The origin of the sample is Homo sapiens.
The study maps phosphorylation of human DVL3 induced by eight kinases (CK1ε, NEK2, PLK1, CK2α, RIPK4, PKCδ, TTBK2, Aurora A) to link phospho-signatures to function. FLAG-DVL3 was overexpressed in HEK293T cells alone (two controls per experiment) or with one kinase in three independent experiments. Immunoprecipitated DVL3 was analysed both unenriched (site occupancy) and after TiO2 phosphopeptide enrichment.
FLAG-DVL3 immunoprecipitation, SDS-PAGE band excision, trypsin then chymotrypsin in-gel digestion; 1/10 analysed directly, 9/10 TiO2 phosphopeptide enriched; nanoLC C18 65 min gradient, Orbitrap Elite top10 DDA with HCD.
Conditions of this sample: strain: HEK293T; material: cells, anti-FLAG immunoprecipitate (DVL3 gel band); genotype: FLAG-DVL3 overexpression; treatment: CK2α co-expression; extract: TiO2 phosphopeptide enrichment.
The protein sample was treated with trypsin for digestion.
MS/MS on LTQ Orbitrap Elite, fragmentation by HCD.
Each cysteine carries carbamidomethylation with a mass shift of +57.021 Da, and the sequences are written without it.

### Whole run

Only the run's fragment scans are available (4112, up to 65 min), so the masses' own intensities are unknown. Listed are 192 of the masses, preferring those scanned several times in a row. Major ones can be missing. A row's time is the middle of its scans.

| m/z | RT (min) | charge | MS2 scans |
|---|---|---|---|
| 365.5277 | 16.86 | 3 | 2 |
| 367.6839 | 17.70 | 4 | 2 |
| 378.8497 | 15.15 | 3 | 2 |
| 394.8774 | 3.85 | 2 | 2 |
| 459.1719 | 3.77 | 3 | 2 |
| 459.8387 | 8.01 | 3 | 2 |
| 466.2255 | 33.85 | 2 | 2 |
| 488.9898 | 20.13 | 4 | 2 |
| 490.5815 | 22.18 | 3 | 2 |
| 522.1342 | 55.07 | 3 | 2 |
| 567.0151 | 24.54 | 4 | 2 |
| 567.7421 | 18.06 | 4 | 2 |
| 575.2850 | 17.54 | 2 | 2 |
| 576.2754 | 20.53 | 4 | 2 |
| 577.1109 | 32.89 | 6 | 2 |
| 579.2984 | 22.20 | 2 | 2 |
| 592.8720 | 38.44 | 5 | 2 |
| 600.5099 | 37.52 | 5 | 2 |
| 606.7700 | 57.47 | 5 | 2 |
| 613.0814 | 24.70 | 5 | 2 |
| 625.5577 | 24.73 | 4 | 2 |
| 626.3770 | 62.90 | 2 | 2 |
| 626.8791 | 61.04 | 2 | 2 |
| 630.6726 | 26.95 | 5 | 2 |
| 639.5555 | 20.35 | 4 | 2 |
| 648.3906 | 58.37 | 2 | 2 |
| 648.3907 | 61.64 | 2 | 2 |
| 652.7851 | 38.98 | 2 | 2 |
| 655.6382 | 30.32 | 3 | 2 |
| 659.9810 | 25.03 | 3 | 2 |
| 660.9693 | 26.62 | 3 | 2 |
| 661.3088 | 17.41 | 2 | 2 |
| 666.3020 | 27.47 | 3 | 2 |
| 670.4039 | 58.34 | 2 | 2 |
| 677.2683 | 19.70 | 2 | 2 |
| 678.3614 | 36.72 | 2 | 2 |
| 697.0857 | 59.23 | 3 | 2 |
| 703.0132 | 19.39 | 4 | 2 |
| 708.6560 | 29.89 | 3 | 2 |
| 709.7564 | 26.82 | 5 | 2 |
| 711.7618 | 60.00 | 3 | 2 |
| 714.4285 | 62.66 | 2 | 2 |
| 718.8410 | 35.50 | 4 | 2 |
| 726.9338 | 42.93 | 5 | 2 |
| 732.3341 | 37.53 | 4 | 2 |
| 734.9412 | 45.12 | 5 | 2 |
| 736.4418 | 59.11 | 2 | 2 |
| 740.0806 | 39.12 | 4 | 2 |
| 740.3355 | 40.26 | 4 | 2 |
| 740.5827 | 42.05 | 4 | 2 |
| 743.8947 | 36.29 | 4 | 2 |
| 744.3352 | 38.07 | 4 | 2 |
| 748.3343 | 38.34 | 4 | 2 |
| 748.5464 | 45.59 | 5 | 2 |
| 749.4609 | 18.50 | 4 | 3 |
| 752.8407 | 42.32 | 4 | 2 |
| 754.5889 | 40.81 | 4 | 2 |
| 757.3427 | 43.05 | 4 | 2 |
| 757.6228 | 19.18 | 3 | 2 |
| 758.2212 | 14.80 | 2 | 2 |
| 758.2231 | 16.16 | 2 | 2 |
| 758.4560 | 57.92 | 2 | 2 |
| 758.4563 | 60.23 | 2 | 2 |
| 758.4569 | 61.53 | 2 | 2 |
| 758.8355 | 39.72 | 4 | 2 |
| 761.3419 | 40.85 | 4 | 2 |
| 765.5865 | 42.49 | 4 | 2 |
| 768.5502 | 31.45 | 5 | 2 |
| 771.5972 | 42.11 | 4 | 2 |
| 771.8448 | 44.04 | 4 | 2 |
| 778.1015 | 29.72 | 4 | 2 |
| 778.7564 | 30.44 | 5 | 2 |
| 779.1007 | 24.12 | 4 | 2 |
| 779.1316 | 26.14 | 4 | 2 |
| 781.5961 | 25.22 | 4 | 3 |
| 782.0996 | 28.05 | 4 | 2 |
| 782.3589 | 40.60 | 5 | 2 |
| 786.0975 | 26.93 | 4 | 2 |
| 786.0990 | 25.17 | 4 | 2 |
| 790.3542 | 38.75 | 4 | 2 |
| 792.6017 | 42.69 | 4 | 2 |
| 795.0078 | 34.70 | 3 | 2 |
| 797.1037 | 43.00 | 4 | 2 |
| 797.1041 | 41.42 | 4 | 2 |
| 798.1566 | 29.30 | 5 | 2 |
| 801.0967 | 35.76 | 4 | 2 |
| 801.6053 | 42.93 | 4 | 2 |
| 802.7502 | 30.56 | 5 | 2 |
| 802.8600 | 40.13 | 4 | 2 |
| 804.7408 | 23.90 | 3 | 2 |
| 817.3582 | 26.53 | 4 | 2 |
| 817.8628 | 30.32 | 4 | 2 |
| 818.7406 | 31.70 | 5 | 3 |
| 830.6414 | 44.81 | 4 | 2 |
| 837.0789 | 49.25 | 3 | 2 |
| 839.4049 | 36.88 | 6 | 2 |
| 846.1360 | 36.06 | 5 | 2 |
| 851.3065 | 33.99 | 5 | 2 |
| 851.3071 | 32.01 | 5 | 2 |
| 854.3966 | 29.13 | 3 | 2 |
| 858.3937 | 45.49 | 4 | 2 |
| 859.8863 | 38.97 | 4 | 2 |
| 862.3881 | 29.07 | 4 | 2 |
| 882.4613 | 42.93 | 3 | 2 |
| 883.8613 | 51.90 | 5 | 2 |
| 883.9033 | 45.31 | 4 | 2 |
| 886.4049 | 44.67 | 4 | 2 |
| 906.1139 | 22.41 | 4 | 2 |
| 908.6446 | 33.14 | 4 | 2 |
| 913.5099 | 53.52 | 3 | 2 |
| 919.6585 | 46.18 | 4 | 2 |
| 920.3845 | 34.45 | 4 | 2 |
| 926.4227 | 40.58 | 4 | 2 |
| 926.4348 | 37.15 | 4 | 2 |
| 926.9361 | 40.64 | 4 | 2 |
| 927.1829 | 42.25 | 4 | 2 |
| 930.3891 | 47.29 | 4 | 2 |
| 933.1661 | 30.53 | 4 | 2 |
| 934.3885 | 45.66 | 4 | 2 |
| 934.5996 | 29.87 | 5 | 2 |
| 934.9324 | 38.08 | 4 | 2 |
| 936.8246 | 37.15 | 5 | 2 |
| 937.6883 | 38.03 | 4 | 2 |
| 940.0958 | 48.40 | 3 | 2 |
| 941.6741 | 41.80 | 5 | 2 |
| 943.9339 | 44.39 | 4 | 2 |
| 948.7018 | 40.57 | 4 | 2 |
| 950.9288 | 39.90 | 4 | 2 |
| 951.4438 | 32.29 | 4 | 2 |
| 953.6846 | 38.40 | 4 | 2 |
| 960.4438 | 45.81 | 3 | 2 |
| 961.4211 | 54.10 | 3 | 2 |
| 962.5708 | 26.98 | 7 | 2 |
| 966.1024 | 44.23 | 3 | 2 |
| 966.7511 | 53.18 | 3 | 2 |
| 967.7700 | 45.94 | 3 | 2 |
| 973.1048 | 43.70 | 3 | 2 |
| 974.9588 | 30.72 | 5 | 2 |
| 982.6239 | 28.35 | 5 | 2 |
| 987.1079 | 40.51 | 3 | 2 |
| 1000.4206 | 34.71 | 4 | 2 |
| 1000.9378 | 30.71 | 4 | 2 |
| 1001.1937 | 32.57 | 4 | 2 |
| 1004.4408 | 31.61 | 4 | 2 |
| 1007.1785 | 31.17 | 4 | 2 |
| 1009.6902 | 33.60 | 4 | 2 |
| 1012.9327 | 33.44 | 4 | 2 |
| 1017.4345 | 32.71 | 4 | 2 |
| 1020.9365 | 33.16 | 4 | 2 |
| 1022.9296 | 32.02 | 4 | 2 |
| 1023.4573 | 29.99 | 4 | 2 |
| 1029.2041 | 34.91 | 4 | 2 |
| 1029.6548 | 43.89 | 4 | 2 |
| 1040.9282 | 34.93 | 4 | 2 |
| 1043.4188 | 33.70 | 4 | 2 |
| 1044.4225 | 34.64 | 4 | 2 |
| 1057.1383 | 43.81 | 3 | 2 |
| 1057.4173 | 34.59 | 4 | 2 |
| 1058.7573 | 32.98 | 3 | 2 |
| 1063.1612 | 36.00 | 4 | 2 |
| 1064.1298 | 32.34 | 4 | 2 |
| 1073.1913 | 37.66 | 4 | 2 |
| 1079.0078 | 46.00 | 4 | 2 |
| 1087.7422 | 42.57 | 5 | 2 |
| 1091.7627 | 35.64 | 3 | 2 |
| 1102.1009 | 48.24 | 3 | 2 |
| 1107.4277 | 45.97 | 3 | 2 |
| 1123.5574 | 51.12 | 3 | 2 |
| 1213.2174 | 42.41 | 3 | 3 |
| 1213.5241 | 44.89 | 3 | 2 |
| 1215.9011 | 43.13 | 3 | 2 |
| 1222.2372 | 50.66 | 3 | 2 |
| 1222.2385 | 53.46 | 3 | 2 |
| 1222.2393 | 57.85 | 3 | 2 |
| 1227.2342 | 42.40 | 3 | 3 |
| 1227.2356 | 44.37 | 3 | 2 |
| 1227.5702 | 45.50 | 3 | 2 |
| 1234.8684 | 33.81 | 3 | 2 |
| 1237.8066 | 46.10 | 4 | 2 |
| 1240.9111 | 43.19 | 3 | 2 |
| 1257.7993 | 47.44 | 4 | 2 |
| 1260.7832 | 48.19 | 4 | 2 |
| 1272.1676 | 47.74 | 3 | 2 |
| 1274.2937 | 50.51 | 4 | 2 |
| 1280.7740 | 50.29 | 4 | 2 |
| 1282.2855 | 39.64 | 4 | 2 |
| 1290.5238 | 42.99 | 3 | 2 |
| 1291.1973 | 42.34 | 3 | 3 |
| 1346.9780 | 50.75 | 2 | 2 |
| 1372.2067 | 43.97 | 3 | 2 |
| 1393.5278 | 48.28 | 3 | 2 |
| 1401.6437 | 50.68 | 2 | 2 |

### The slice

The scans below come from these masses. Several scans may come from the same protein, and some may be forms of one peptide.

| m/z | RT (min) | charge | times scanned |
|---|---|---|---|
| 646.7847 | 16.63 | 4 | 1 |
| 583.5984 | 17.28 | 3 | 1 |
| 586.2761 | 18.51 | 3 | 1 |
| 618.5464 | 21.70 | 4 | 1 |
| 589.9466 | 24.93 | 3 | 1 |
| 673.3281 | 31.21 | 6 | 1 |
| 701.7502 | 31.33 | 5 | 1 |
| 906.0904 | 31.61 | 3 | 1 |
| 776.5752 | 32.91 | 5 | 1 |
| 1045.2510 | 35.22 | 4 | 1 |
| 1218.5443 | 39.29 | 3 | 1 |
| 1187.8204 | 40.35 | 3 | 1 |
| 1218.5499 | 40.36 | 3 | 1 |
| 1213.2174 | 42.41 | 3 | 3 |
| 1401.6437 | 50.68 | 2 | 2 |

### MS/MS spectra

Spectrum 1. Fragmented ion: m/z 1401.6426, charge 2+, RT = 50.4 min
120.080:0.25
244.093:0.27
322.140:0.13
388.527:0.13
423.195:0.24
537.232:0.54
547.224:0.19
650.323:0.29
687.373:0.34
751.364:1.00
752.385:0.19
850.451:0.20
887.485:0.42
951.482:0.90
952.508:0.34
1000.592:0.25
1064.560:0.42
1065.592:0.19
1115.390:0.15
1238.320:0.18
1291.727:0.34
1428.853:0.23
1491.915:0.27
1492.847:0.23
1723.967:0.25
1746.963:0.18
Likeliest peptide: TSSFSSVTDSTMS(+79.97)LNIITVTLNM(+15.99)EK
Probability: 0.25
Alternatives: TSSFSSVTDS(+79.97)TMSLNIITVTLNM(+15.99)EK (prob. 0.10); TSSFS(+79.97)SVTDSTMSLNIITVTLNM(+15.99)EK (prob. 0.10); TSSFSSVTDST(+79.97)MSLNIITVTLNM(+15.99)EK (prob. 0.10)
The fragments leave the site open.
Ion assignments, assuming the first: immonium F = 120.080 | internal-SSF = 322.140 | b4 = 423.195 | y4 = 537.232 | y5 = 650.323 | y6 = 751.364 | y8-CH4SO = 887.485 | y8 = 951.482 | y9 = 1064.560

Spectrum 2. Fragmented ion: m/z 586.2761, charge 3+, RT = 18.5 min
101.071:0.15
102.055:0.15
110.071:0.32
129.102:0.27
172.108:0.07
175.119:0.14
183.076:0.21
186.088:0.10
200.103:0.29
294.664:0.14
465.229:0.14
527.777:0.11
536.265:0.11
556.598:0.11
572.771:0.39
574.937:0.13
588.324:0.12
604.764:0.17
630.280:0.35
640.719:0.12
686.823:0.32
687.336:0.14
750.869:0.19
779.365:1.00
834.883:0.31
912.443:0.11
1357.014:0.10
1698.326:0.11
Likeliest peptide: AQGQLDSQPEDQRER
Probability: 0.99
Alternatives: none in contention
Ion assignments: immonium Q = 101.071 | immonium E = 102.055 | a2 = 172.108 | y1 = 175.119 | b2-NH3 = 183.076 | internal-QG = 186.088 | b2 = 200.103 | y4 2+ = 294.664 | y7 2+ = 465.229 | y9 2+ = 572.771 | y4 = 588.324 | y10 2+ = 630.280 | y11 2+ = 686.823 | y12 2+ = 750.869 | y13 2+ = 779.365 | y14-NH3 2+ = 834.883

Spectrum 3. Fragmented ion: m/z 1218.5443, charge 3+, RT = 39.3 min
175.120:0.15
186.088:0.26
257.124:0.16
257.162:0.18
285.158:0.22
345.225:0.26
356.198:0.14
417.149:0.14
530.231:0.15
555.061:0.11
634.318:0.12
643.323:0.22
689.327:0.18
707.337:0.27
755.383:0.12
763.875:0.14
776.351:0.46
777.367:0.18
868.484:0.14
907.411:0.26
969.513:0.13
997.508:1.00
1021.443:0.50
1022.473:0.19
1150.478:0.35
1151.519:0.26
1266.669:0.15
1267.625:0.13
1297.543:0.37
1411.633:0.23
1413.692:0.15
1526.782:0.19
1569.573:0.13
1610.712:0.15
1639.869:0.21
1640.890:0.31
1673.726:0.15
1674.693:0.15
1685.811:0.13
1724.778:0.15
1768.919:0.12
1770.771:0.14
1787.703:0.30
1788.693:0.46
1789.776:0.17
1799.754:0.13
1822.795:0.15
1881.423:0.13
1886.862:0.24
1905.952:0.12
Likeliest peptide: GGAVAADGRIEPGDM(+15.99)LLQVNDM(+15.99)NFENMSNDDAVR
Probability: 0.90
Alternatives: none in contention
Ion assignments: y1 = 175.120 | b3 = 186.088 | y2-NH3 = 257.162 | b4 = 285.158 | y3 = 345.225 | b5 = 356.198 | internal-PGDM(+15.99) = 417.149 | internal-PGDM(+15.99)L = 530.231 | y6 = 689.327 | b15 2+ = 707.337 | b9 = 755.383 | b16 2+ = 763.875 | y7 = 776.351 | y8 = 907.411 | a11 = 969.513 | b11 = 997.508 | y9 = 1021.443 | y10 = 1150.478 | y11 = 1297.543 | y15 = 1787.703 | y15 iso1 = 1788.693 | y33-H2O 2+ = 1789.776

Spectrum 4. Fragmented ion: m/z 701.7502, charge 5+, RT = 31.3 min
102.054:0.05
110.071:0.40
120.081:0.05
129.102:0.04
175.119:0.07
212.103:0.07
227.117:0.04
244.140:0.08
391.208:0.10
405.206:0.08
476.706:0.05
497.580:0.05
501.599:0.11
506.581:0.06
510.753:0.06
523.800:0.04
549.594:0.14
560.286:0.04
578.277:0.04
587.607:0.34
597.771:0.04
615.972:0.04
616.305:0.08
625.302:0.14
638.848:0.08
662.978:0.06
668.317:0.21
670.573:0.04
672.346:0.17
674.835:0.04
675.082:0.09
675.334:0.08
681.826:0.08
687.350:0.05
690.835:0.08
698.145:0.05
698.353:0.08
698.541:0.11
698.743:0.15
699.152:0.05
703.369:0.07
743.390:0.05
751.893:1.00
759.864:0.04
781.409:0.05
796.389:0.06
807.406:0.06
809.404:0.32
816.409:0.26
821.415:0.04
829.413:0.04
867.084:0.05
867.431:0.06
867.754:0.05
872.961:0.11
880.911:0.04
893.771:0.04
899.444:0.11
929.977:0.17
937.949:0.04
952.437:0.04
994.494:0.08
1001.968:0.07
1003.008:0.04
Likeliest peptide: SRPPSFHPNVSSSHENLEPETETESVVSLRR
Probability: 0.99
Alternatives: none in contention
Ion assignments: immonium E = 102.054 | immonium H = 110.071 | immonium F = 120.081 | y1 = 175.119 | internal-PN = 212.103 | b2 = 244.140 | b7 2+ = 405.206 | y13 3+ = 501.599 | b14 3+ = 506.581 | b9 2+ = 510.753 | y9 2+ = 523.800 | b15 3+ = 549.594 | b10 2+ = 560.286 | b16 3+ = 587.607 | b17 3+ = 625.302 | y11 2+ = 638.848 | b18 3+ = 668.317 | b6 = 672.346 | b13-H2O 2+ = 681.826 | b13 2+ = 690.835 | parent-H2O 5+ = 698.145 | y12 2+ = 703.369 | y13 2+ = 751.893 | a7 = 781.409 | y14-H2O 2+ = 807.406 | b7 = 809.404 | y14 2+ = 816.409 | y23 3+ = 867.084 | y15 2+ = 872.961 | b16 2+ = 880.911 | y24 3+ = 899.444 | y16 2+ = 929.977 | y17 2+ = 994.494 | b18 2+ = 1001.968

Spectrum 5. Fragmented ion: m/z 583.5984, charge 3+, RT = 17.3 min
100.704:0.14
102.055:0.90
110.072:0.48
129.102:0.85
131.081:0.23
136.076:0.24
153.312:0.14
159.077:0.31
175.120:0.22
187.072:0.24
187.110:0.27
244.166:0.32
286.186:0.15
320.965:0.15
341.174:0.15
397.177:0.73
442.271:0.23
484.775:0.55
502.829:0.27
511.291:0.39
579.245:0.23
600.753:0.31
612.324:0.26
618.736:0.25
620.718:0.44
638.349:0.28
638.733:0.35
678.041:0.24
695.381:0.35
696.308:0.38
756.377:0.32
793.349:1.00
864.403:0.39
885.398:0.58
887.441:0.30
Likeliest peptide: SAKPNNSGEAPSS(+79.97)PTPK
Probability: 0.80
Alternatives: SAKPNNSGEAPSSPT(+79.97)PK (prob. 0.10)
The fragments leave the site open.
Ion assignments, assuming the first: immonium E = 102.055 | y1-H2O = 129.102 | a2 = 131.081 | b2 = 159.077 | internal-GE = 187.072 | y2 = 244.166 | b7-H2O 2+ = 341.174 | y7 2+ = 397.177 | y4 = 442.271 | y5-H3PO4 = 511.291 | b6 = 612.324 | y7-H3PO4 = 695.381 | y6 = 696.308 | b8 = 756.377 | y7 = 793.349 | y8 = 864.403 | b9 = 885.398

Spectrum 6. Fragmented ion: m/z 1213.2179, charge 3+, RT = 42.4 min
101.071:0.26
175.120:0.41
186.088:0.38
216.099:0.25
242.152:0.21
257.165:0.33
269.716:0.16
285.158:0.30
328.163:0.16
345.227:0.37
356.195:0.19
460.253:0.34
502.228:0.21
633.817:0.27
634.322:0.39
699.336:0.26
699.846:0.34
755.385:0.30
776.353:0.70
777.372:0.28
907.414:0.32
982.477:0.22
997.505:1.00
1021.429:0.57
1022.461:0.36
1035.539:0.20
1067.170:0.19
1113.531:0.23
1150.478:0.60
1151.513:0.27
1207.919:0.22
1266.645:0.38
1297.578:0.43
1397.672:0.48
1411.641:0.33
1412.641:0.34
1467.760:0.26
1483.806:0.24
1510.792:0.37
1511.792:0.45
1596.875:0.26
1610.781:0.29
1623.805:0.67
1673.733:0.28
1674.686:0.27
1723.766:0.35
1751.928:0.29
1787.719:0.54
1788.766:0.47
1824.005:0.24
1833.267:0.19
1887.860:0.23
Against scan 3, the neutral mass is about 15.98 Da lighter. The peaks in common include scan 3's b11, y1, y3, y7, y8, y9, y10 and y15. Shifted by that mass, divided by the ion's charge: scan 3's b15 2+ to 699.336.
Likeliest peptide: GGAVAADGRIEPGDMLLQVNDM(+15.99)NFENMSNDDAVR
Probability: 0.90
Alternatives: none in contention
Ion assignments: immonium Q = 101.071 | y1 = 175.120 | b3 = 186.088 | internal-LQ = 242.152 | y2-NH3 = 257.165 | b4 = 285.158 | y3 = 345.227 | b5 = 356.195 | y4 = 460.253 | y9-H2O 2+ = 502.228 | b14 2+ = 633.817 | b14 2+ iso1 = 634.322 | b15 2+ = 699.336 | b9 = 755.385 | y7 = 776.353 | y8 = 907.414 | b11 = 997.505 | y9 = 1021.429 | y10 = 1150.478 | y11 = 1297.578 | b15 = 1397.672 | b17 = 1623.805 | b32-H2O 2+ = 1673.733 | b33-NH3 2+ = 1723.766 | y15 = 1787.719

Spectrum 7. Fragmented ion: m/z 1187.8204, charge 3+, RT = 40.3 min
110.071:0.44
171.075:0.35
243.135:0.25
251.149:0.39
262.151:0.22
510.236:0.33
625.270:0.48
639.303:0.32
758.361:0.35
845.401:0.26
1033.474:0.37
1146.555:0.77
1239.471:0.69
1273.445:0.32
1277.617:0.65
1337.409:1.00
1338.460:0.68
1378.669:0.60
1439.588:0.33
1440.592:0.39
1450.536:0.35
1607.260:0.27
Likeliest peptide: HLAGYESSSTLMTSELESTSLGDS(+79.97)DEEDTM(+15.99)SR
Probability: 0.85
Alternatives: none in contention
Ion assignments: immonium H = 110.071 | internal-EL = 243.135 | b2 = 251.149 | y2 = 262.151 | y4 = 510.236 | y5 = 625.270 | b12 2+ = 639.303 | b7 = 758.361 | b16-H2O 2+ = 845.401 | b10 = 1033.474 | b11 = 1146.555 | y11-H3PO4 = 1239.471 | b12 = 1277.617 | y11 = 1337.409 | b13 = 1378.669 | y13-H3PO4 = 1439.588 | y13-H3PO4 iso1 = 1440.592 | y12 = 1450.536

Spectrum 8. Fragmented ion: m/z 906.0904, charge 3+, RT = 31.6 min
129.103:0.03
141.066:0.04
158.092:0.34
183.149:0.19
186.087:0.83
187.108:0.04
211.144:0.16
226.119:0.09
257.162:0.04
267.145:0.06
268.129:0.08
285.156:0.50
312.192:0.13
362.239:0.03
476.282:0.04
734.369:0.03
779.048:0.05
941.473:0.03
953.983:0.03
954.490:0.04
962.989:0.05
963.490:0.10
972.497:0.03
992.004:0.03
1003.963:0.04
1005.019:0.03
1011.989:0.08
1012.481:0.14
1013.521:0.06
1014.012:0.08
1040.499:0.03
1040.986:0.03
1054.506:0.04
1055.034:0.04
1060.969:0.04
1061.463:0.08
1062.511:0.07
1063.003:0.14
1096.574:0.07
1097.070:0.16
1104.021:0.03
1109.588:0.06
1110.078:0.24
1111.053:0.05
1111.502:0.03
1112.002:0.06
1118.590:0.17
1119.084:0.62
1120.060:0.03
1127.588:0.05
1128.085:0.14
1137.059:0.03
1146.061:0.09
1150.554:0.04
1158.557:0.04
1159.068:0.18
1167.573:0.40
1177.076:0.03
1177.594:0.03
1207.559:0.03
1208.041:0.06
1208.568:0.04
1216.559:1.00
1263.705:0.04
Likeliest peptide: NAVPITPTLNREQLS(+79.97)TS(+79.97)EENSKK
Probability: 0.30
Alternatives: NAVPITPTLNREQLS(+79.97)T(+79.97)SEENSKK (prob. 0.20); NAVPITPTLNREQLST(+79.97)S(+79.97)EENSKK (prob. 0.15); NAVPITPT(+79.97)LNREQLS(+79.97)TSEENSKK (prob. 0.10)
The fragments leave the site open.
Ion assignments, assuming the first: y1-H2O = 129.103 | a2 = 158.092 | internal-PI-CO = 183.149 | b2 = 186.087 | internal-PI = 211.144 | a3 = 257.162 | b3-H2O = 267.145 | b3-NH3 = 268.129 | b3 = 285.156 | internal-PIT = 312.192 | y3 = 362.239 | y4 = 476.282 | y6 = 734.369 | y17-H3PO4 2+ = 1011.989 | y17 2+ = 1060.969 | y17 2+ iso1 = 1061.463 | y18-H3PO4 2+ = 1062.511 | y18 2+ = 1111.502 | y18 2+ iso1 = 1112.002 | y20-H3PO4 2+ = 1167.573 | y20-H2O 2+ = 1207.559 | y20-NH3 2+ = 1208.041 | y20 2+ = 1216.559

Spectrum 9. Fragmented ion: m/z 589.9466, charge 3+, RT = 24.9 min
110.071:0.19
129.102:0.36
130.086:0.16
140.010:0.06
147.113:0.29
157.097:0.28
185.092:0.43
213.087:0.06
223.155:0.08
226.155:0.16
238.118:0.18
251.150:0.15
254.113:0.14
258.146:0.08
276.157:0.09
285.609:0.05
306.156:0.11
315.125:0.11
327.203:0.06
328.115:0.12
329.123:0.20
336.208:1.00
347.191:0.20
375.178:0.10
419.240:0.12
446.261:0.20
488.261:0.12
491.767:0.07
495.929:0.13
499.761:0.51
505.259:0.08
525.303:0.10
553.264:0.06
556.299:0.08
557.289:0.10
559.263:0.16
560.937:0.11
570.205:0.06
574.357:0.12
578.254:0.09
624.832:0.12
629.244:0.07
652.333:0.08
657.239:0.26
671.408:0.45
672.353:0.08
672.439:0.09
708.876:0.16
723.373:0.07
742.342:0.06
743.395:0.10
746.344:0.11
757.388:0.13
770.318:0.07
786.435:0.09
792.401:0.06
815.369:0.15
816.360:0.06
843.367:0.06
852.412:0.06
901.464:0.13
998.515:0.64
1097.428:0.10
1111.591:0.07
Likeliest peptide: SPS(+79.97)PAHLPDDPKVAEK
Probability: 0.98
Alternatives: none in contention
Ion assignments: immonium H = 110.071 | y1-H2O = 129.102 | y1-NH3 = 130.086 | y1 = 147.113 | a2 = 157.097 | b2 = 185.092 | internal-PD = 213.087 | internal-HL-CO = 223.155 | internal-PK = 226.155 | internal-HL = 251.150 | b3-H3PO4 = 254.113 | y2-H2O = 258.146 | y2 = 276.157 | internal-PAH = 306.156 | y6-H2O 2+ = 327.203 | internal-PDD = 328.115 | b6 2+ = 329.123 | y6 2+ = 336.208 | y3 = 347.191 | internal-PAHL = 419.240 | y4 = 446.261 | y9 2+ = 499.761 | internal-PKVAE = 525.303 | internal-PDDPK = 553.264 | y10 2+ = 556.299 | parent-H3PO4 3+ = 557.289 | b6-H3PO4 = 559.263 | y15 3+ = 560.937 | internal-PS(+79.97)PAH = 570.205 | y5 = 574.357 | y11 2+ = 624.832 | a6 = 629.244 | internal-PDDPKV = 652.333 | b6 = 657.239 | y6 = 671.408 | y13 2+ = 708.876 | y14-H3PO4 2+ = 743.395 | b7 = 770.318 | y7 = 786.435 | y8 = 901.464 | y9 = 998.515 | b10 = 1097.428 | y10 = 1111.591

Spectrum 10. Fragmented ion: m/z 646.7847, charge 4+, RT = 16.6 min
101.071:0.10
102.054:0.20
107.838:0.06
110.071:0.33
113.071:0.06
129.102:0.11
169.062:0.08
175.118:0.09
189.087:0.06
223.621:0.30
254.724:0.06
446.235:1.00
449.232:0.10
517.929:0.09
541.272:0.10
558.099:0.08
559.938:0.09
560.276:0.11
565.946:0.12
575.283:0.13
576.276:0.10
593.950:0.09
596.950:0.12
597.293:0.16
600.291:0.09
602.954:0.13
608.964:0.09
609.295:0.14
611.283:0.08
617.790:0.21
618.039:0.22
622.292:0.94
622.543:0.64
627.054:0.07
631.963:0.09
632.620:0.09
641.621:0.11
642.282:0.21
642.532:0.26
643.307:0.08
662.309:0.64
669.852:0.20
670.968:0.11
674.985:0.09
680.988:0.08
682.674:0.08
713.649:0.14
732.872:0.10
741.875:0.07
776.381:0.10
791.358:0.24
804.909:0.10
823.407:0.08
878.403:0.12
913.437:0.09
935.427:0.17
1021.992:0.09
Likeliest peptide: TGRPEERAPESKSGS(+79.97)GSESEPSSR
Probability: 0.45
Alternatives: TGRPEERAPESKS(+79.97)GSGSESEPSSR (prob. 0.25); TGRPEERAPES(+79.97)KSGSGSESEPSSR (prob. 0.15)
The fragments leave the site open.
Ion assignments, assuming the first: immonium E = 102.054 | y1 = 175.118 | y4 2+ = 223.621 | y4 = 446.235 | b8 2+ = 449.232 | b5 = 541.272 | y5 = 575.283 | b11-NH3 2+ = 597.293 | parent-H3PO4 4+ = 622.292 | parent-H3PO4 4+ iso1 = 622.543 | b18 3+ = 641.621 | parent-H2O 4+ = 642.282 | parent-NH3 4+ = 642.532 | y6 = 662.309 | b12 2+ = 669.852 | b20 3+ = 713.649 | b14-H2O 2+ = 732.872 | b14 2+ = 741.875 | b15-H3PO4 2+ = 776.381 | y7 = 791.358

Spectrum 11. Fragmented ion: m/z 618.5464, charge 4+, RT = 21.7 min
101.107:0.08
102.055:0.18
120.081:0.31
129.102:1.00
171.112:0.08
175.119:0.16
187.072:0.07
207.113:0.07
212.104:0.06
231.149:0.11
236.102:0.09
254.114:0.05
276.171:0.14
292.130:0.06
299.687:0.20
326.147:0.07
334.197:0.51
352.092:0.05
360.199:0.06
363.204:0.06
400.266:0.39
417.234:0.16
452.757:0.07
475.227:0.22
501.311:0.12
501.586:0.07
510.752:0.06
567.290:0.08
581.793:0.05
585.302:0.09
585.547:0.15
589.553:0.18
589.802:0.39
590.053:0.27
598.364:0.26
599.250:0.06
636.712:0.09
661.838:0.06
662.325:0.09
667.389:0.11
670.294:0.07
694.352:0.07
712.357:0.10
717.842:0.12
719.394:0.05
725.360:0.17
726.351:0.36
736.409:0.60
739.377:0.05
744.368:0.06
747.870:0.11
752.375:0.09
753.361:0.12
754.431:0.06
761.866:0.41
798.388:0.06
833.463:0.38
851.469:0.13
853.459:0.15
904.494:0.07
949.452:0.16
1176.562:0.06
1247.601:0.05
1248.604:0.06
Likeliest peptide: KFSGFSAKPNNSGEAPSS(+79.97)PTPKR
Probability: 0.98
Alternatives: none in contention
Ion assignments: a1 = 101.107 | immonium E = 102.055 | immonium F = 120.081 | y1 = 175.119 | internal-GE = 187.072 | internal-PN = 212.104 | b2 = 276.171 | internal-FSG = 292.130 | y5 2+ = 299.687 | internal-PNN = 326.147 | y6-H3PO4 2+ = 334.197 | internal-PSS(+79.97) = 352.092 | b3 = 363.204 | y3 = 400.266 | y8 2+ = 475.227 | y4 = 501.311 | y9 2+ = 510.752 | b5 = 567.290 | b11 2+ = 589.802 | y5 = 598.364 | b13 2+ = 661.838 | y6-H3PO4 = 667.389 | y14-H3PO4 2+ = 712.357 | b14-NH3 2+ = 717.842 | b7 = 725.360 | b14 2+ = 726.351 | b15-NH3 2+ = 753.361 | y7-H3PO4 = 754.431 | b15 2+ = 761.866 | y8-H3PO4 = 851.469 | b8 = 853.459 | y8 = 949.452 | b12-H2O = 1247.601 | b12-NH3 = 1248.604

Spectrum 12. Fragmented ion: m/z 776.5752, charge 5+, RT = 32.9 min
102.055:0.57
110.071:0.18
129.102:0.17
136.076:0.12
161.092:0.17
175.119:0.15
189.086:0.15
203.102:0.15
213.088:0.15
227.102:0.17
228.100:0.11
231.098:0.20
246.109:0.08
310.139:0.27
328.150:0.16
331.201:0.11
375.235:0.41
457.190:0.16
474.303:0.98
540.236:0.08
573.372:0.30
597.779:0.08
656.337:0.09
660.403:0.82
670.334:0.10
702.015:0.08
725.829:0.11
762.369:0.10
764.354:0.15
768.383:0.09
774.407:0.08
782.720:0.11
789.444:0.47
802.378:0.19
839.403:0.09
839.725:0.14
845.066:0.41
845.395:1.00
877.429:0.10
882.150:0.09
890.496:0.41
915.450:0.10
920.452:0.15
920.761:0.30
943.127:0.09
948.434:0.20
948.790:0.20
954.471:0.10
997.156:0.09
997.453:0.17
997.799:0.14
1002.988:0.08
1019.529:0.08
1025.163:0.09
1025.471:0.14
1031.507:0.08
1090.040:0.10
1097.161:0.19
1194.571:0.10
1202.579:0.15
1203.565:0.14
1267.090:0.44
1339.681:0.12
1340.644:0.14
Likeliest peptide: TSGIGDSRPPSFHPNVSSSHENLEPETETESVVSLR
Probability: 0.90
Alternatives: none in contention
Ion assignments: immonium E = 102.055 | immonium H = 110.071 | a2 = 161.092 | y1 = 175.119 | b2 = 189.086 | internal-ET-CO = 203.102 | internal-ET-H2O = 213.088 | internal-EP = 227.102 | b3-H2O = 228.100 | internal-ET = 231.098 | b3 = 246.109 | internal-PET-H2O = 310.139 | internal-PET = 328.150 | y3 = 375.235 | internal-EPET = 457.190 | y4 = 474.303 | y5 = 573.372 | y6 = 660.403 | b22 3+ = 764.354 | y7 = 789.444 | b24 3+ = 845.066 | b24 3+ iso1 = 845.395 | y8 = 890.496 | y9 = 1019.529 | b12 = 1202.579 | b24 2+ = 1267.090

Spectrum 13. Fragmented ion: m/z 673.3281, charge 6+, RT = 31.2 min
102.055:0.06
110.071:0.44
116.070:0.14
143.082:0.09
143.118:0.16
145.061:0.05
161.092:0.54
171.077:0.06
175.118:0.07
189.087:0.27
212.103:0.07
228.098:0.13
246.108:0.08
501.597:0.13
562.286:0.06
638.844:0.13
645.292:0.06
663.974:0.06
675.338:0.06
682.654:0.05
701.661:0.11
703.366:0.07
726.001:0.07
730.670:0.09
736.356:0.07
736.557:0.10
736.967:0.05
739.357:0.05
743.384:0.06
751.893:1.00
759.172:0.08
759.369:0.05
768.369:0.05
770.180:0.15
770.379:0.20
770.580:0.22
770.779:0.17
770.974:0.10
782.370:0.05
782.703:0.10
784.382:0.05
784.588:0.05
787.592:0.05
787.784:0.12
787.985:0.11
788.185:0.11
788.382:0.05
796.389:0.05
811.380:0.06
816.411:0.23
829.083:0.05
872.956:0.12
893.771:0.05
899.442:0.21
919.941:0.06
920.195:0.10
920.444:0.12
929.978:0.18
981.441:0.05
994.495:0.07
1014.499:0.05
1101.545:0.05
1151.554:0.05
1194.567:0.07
Against scan 12, this peptide measures about 156.09 Da heavier. Shared peaks include scan 12's b2, b3 and y1.
Likeliest peptide: TSGIGDSRPPSFHPNVSSSHENLEPETETESVVSLRR
Probability: 0.90
Alternatives: none in contention
Ion assignments: immonium E = 102.055 | immonium H = 110.071 | internal-SG = 145.061 | a2 = 161.092 | b2-H2O = 171.077 | y1 = 175.118 | b2 = 189.087 | internal-PN = 212.103 | b3-H2O = 228.098 | b3 = 246.108 | y13 3+ = 501.597 | y11 2+ = 638.844 | y12 2+ = 703.366 | y13-NH3 2+ = 743.384 | y13 2+ = 751.893 | y14 2+ = 816.411 | y22 3+ = 829.083 | y15 2+ = 872.956 | y24 3+ = 899.442 | y16 2+ = 929.978 | y17 2+ = 994.495

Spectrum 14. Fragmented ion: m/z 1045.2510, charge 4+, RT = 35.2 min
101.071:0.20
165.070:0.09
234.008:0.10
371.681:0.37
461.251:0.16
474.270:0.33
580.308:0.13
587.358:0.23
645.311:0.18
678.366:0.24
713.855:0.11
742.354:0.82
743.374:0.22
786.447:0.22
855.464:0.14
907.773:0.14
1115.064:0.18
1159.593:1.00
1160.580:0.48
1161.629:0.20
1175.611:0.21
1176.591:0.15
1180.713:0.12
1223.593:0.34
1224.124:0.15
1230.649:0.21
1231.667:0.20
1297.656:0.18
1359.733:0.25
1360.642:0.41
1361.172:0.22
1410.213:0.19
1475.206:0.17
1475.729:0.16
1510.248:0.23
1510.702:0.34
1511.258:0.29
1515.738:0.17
Likeliest peptide: VSKVDTGVILEEGELKDDGEDSEM(+15.99)QVEAPSDSSVIAQQK
Probability: 0.60
Alternatives: none in contention
Ion assignments: immonium Q = 101.071 | y4 = 474.270 | y11 2+ = 580.308 | y5 = 587.358 | b8 = 786.447 | b21 2+ = 1115.064 | y12 = 1230.649 | b25 2+ = 1360.642

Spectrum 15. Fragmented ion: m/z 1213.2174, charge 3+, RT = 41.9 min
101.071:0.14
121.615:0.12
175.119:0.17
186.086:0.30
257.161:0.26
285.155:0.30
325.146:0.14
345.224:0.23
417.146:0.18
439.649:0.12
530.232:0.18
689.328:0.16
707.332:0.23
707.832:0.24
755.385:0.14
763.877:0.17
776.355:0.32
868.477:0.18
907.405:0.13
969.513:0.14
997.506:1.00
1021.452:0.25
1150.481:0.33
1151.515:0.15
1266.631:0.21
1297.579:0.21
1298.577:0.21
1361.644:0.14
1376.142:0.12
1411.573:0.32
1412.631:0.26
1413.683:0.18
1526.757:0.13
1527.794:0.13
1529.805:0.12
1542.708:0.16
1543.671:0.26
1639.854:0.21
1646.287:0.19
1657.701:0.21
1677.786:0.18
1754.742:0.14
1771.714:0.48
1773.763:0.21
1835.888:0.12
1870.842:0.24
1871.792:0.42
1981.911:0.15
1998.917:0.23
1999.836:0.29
The same precursor as scan 6. A modification may sit on another residue here, which would move the fragments between the two sites. Shared peaks include that scan's b9, b11, y1, y3, y7, y8, y10 and y11.
Likeliest peptide: GGAVAADGRIEPGDM(+15.99)LLQVNDMNFENMSNDDAVR
Probability: 0.98
Alternatives: none in contention
Ion assignments: immonium Q = 101.071 | y1 = 175.119 | b3 = 186.086 | y2-NH3 = 257.161 | b4 = 285.155 | y3 = 345.224 | internal-PGDM(+15.99) = 417.146 | internal-PGDM(+15.99)L = 530.232 | y6 = 689.328 | b15 2+ = 707.332 | b15 2+ iso1 = 707.832 | b9 = 755.385 | b16 2+ = 763.877 | y7 = 776.355 | b10 = 868.477 | y8 = 907.405 | a11 = 969.513 | b11 = 997.506 | y9 = 1021.452 | y10 = 1150.481 | b14 = 1266.631 | y11 = 1297.579 | y11 iso1 = 1298.577 | y12 = 1411.573 | b16 = 1526.757 | b17 = 1639.854 | y14 = 1657.701 | y15 = 1771.714

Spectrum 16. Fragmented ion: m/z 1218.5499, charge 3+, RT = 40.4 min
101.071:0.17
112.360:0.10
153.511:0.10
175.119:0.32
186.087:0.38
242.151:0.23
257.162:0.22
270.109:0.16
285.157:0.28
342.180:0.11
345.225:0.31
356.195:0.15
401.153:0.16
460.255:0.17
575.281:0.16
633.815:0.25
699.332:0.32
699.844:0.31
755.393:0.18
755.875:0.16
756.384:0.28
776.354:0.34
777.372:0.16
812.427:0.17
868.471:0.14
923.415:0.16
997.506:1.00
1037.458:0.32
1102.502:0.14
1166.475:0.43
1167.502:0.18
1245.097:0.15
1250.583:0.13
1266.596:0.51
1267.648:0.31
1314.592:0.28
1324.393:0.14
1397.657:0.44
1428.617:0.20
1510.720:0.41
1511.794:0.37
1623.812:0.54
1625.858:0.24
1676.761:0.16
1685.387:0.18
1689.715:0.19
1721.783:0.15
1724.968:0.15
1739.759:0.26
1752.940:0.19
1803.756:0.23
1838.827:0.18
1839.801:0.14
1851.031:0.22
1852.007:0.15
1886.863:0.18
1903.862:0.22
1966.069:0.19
Same precursor as scan 3. A modification may sit on another residue here, which would move the fragments between the two sites. Shared peaks include scan 3's b3, b4, b5, b9, b11, y1, y3 and y7.
Likeliest peptide: GGAVAADGRIEPGDMLLQVNDM(+15.99)NFENM(+15.99)SNDDAVR
Probability: 0.90
Alternatives: none in contention
Ion assignments: immonium Q = 101.071 | y1 = 175.119 | b3 = 186.087 | internal-LQ = 242.151 | y2-NH3 = 257.162 | internal-PGD = 270.109 | b4 = 285.157 | internal-QVN = 342.180 | y3 = 345.225 | b5 = 356.195 | internal-PGDM = 401.153 | y4 = 460.255 | y5 = 575.281 | b14 2+ = 633.815 | b15 2+ = 699.332 | b9 = 755.393 | b16 2+ = 755.875 | y7 = 776.354 | b17 2+ = 812.427 | b10 = 868.471 | b11 = 997.506 | y10 = 1166.475 | b14 = 1266.596 | b15 = 1397.657 | b16 = 1510.720 | b17 = 1623.812 | y30-NH3 2+ = 1676.761

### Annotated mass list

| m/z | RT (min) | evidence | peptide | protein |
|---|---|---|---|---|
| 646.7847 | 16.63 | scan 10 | TGRPEERAPESKSGS(+79.97)GSESEPSSR (site uncertain) | DVL2 |
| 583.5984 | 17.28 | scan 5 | SAKPNNSGEAPSS(+79.97)PTPK (site uncertain) | LIG3 |
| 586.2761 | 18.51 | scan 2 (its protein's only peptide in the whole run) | AQGQLDSQPEDQRER | PHLDB3 (rests on one peptide) |
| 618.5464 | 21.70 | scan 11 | KFSGFSAKPNNSGEAPSS(+79.97)PTPKR | LIG3 |
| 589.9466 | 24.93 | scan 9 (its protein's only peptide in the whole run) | SPS(+79.97)PAHLPDDPKVAEK | LARP4B (rests on one peptide) |
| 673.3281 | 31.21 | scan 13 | TSGIGDSRPPSFHPNVSSSHENLEPETETESVVSLRR | DVL2 |
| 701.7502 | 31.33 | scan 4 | SRPPSFHPNVSSSHENLEPETETESVVSLRR | DVL2 |
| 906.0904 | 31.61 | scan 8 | NAVPITPTLNREQLS(+79.97)TS(+79.97)EENSKK (only a guess) | CSN1S2 of Bos taurus, a contaminant, if the peptide is right |
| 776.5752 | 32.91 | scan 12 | TSGIGDSRPPSFHPNVSSSHENLEPETETESVVSLR | DVL2 |
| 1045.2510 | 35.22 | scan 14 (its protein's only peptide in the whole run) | VSKVDTGVILEEGELKDDGEDSEM(+15.99)QVEAPSDSSVIAQQK (uncertain) | CPSF2, if the peptide is right (rests on one peptide) |
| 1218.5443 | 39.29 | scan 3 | GGAVAADGRIEPGDM(+15.99)LLQVNDM(+15.99)NFENMSNDDAVR | DVL2 |
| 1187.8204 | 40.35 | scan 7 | HLAGYESSSTLMTSELESTSLGDS(+79.97)DEEDTM(+15.99)SR | DVL2 |
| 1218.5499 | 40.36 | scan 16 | GGAVAADGRIEPGDMLLQVNDM(+15.99)NFENM(+15.99)SNDDAVR | DVL2 |
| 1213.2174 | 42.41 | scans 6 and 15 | GGAVAADGRIEPGDM(+15.99)LLQVNDMNFENMSNDDAVR | DVL2 |
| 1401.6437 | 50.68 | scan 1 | TSSFSSVTDSTMS(+79.97)LNIITVTLNM(+15.99)EK (only a guess) | DVL2, if the peptide is right |

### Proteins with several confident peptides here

- Scans 3, 4, 6, 7, 10, 12, 13, 15 and 16: 6 peptides of Segment polarity protein dishevelled homolog DVL-2 (DVL2, O14641). These scans cover residues 125-161, 188-219, 302-335 and 604-627 of its 736 residues. Scan 1 may belong here too.
- Scans 5 and 11: 2 peptides of DNA ligase 3 (LIG3, P49916). These scans cover residues 225-247 of its 1009 residues.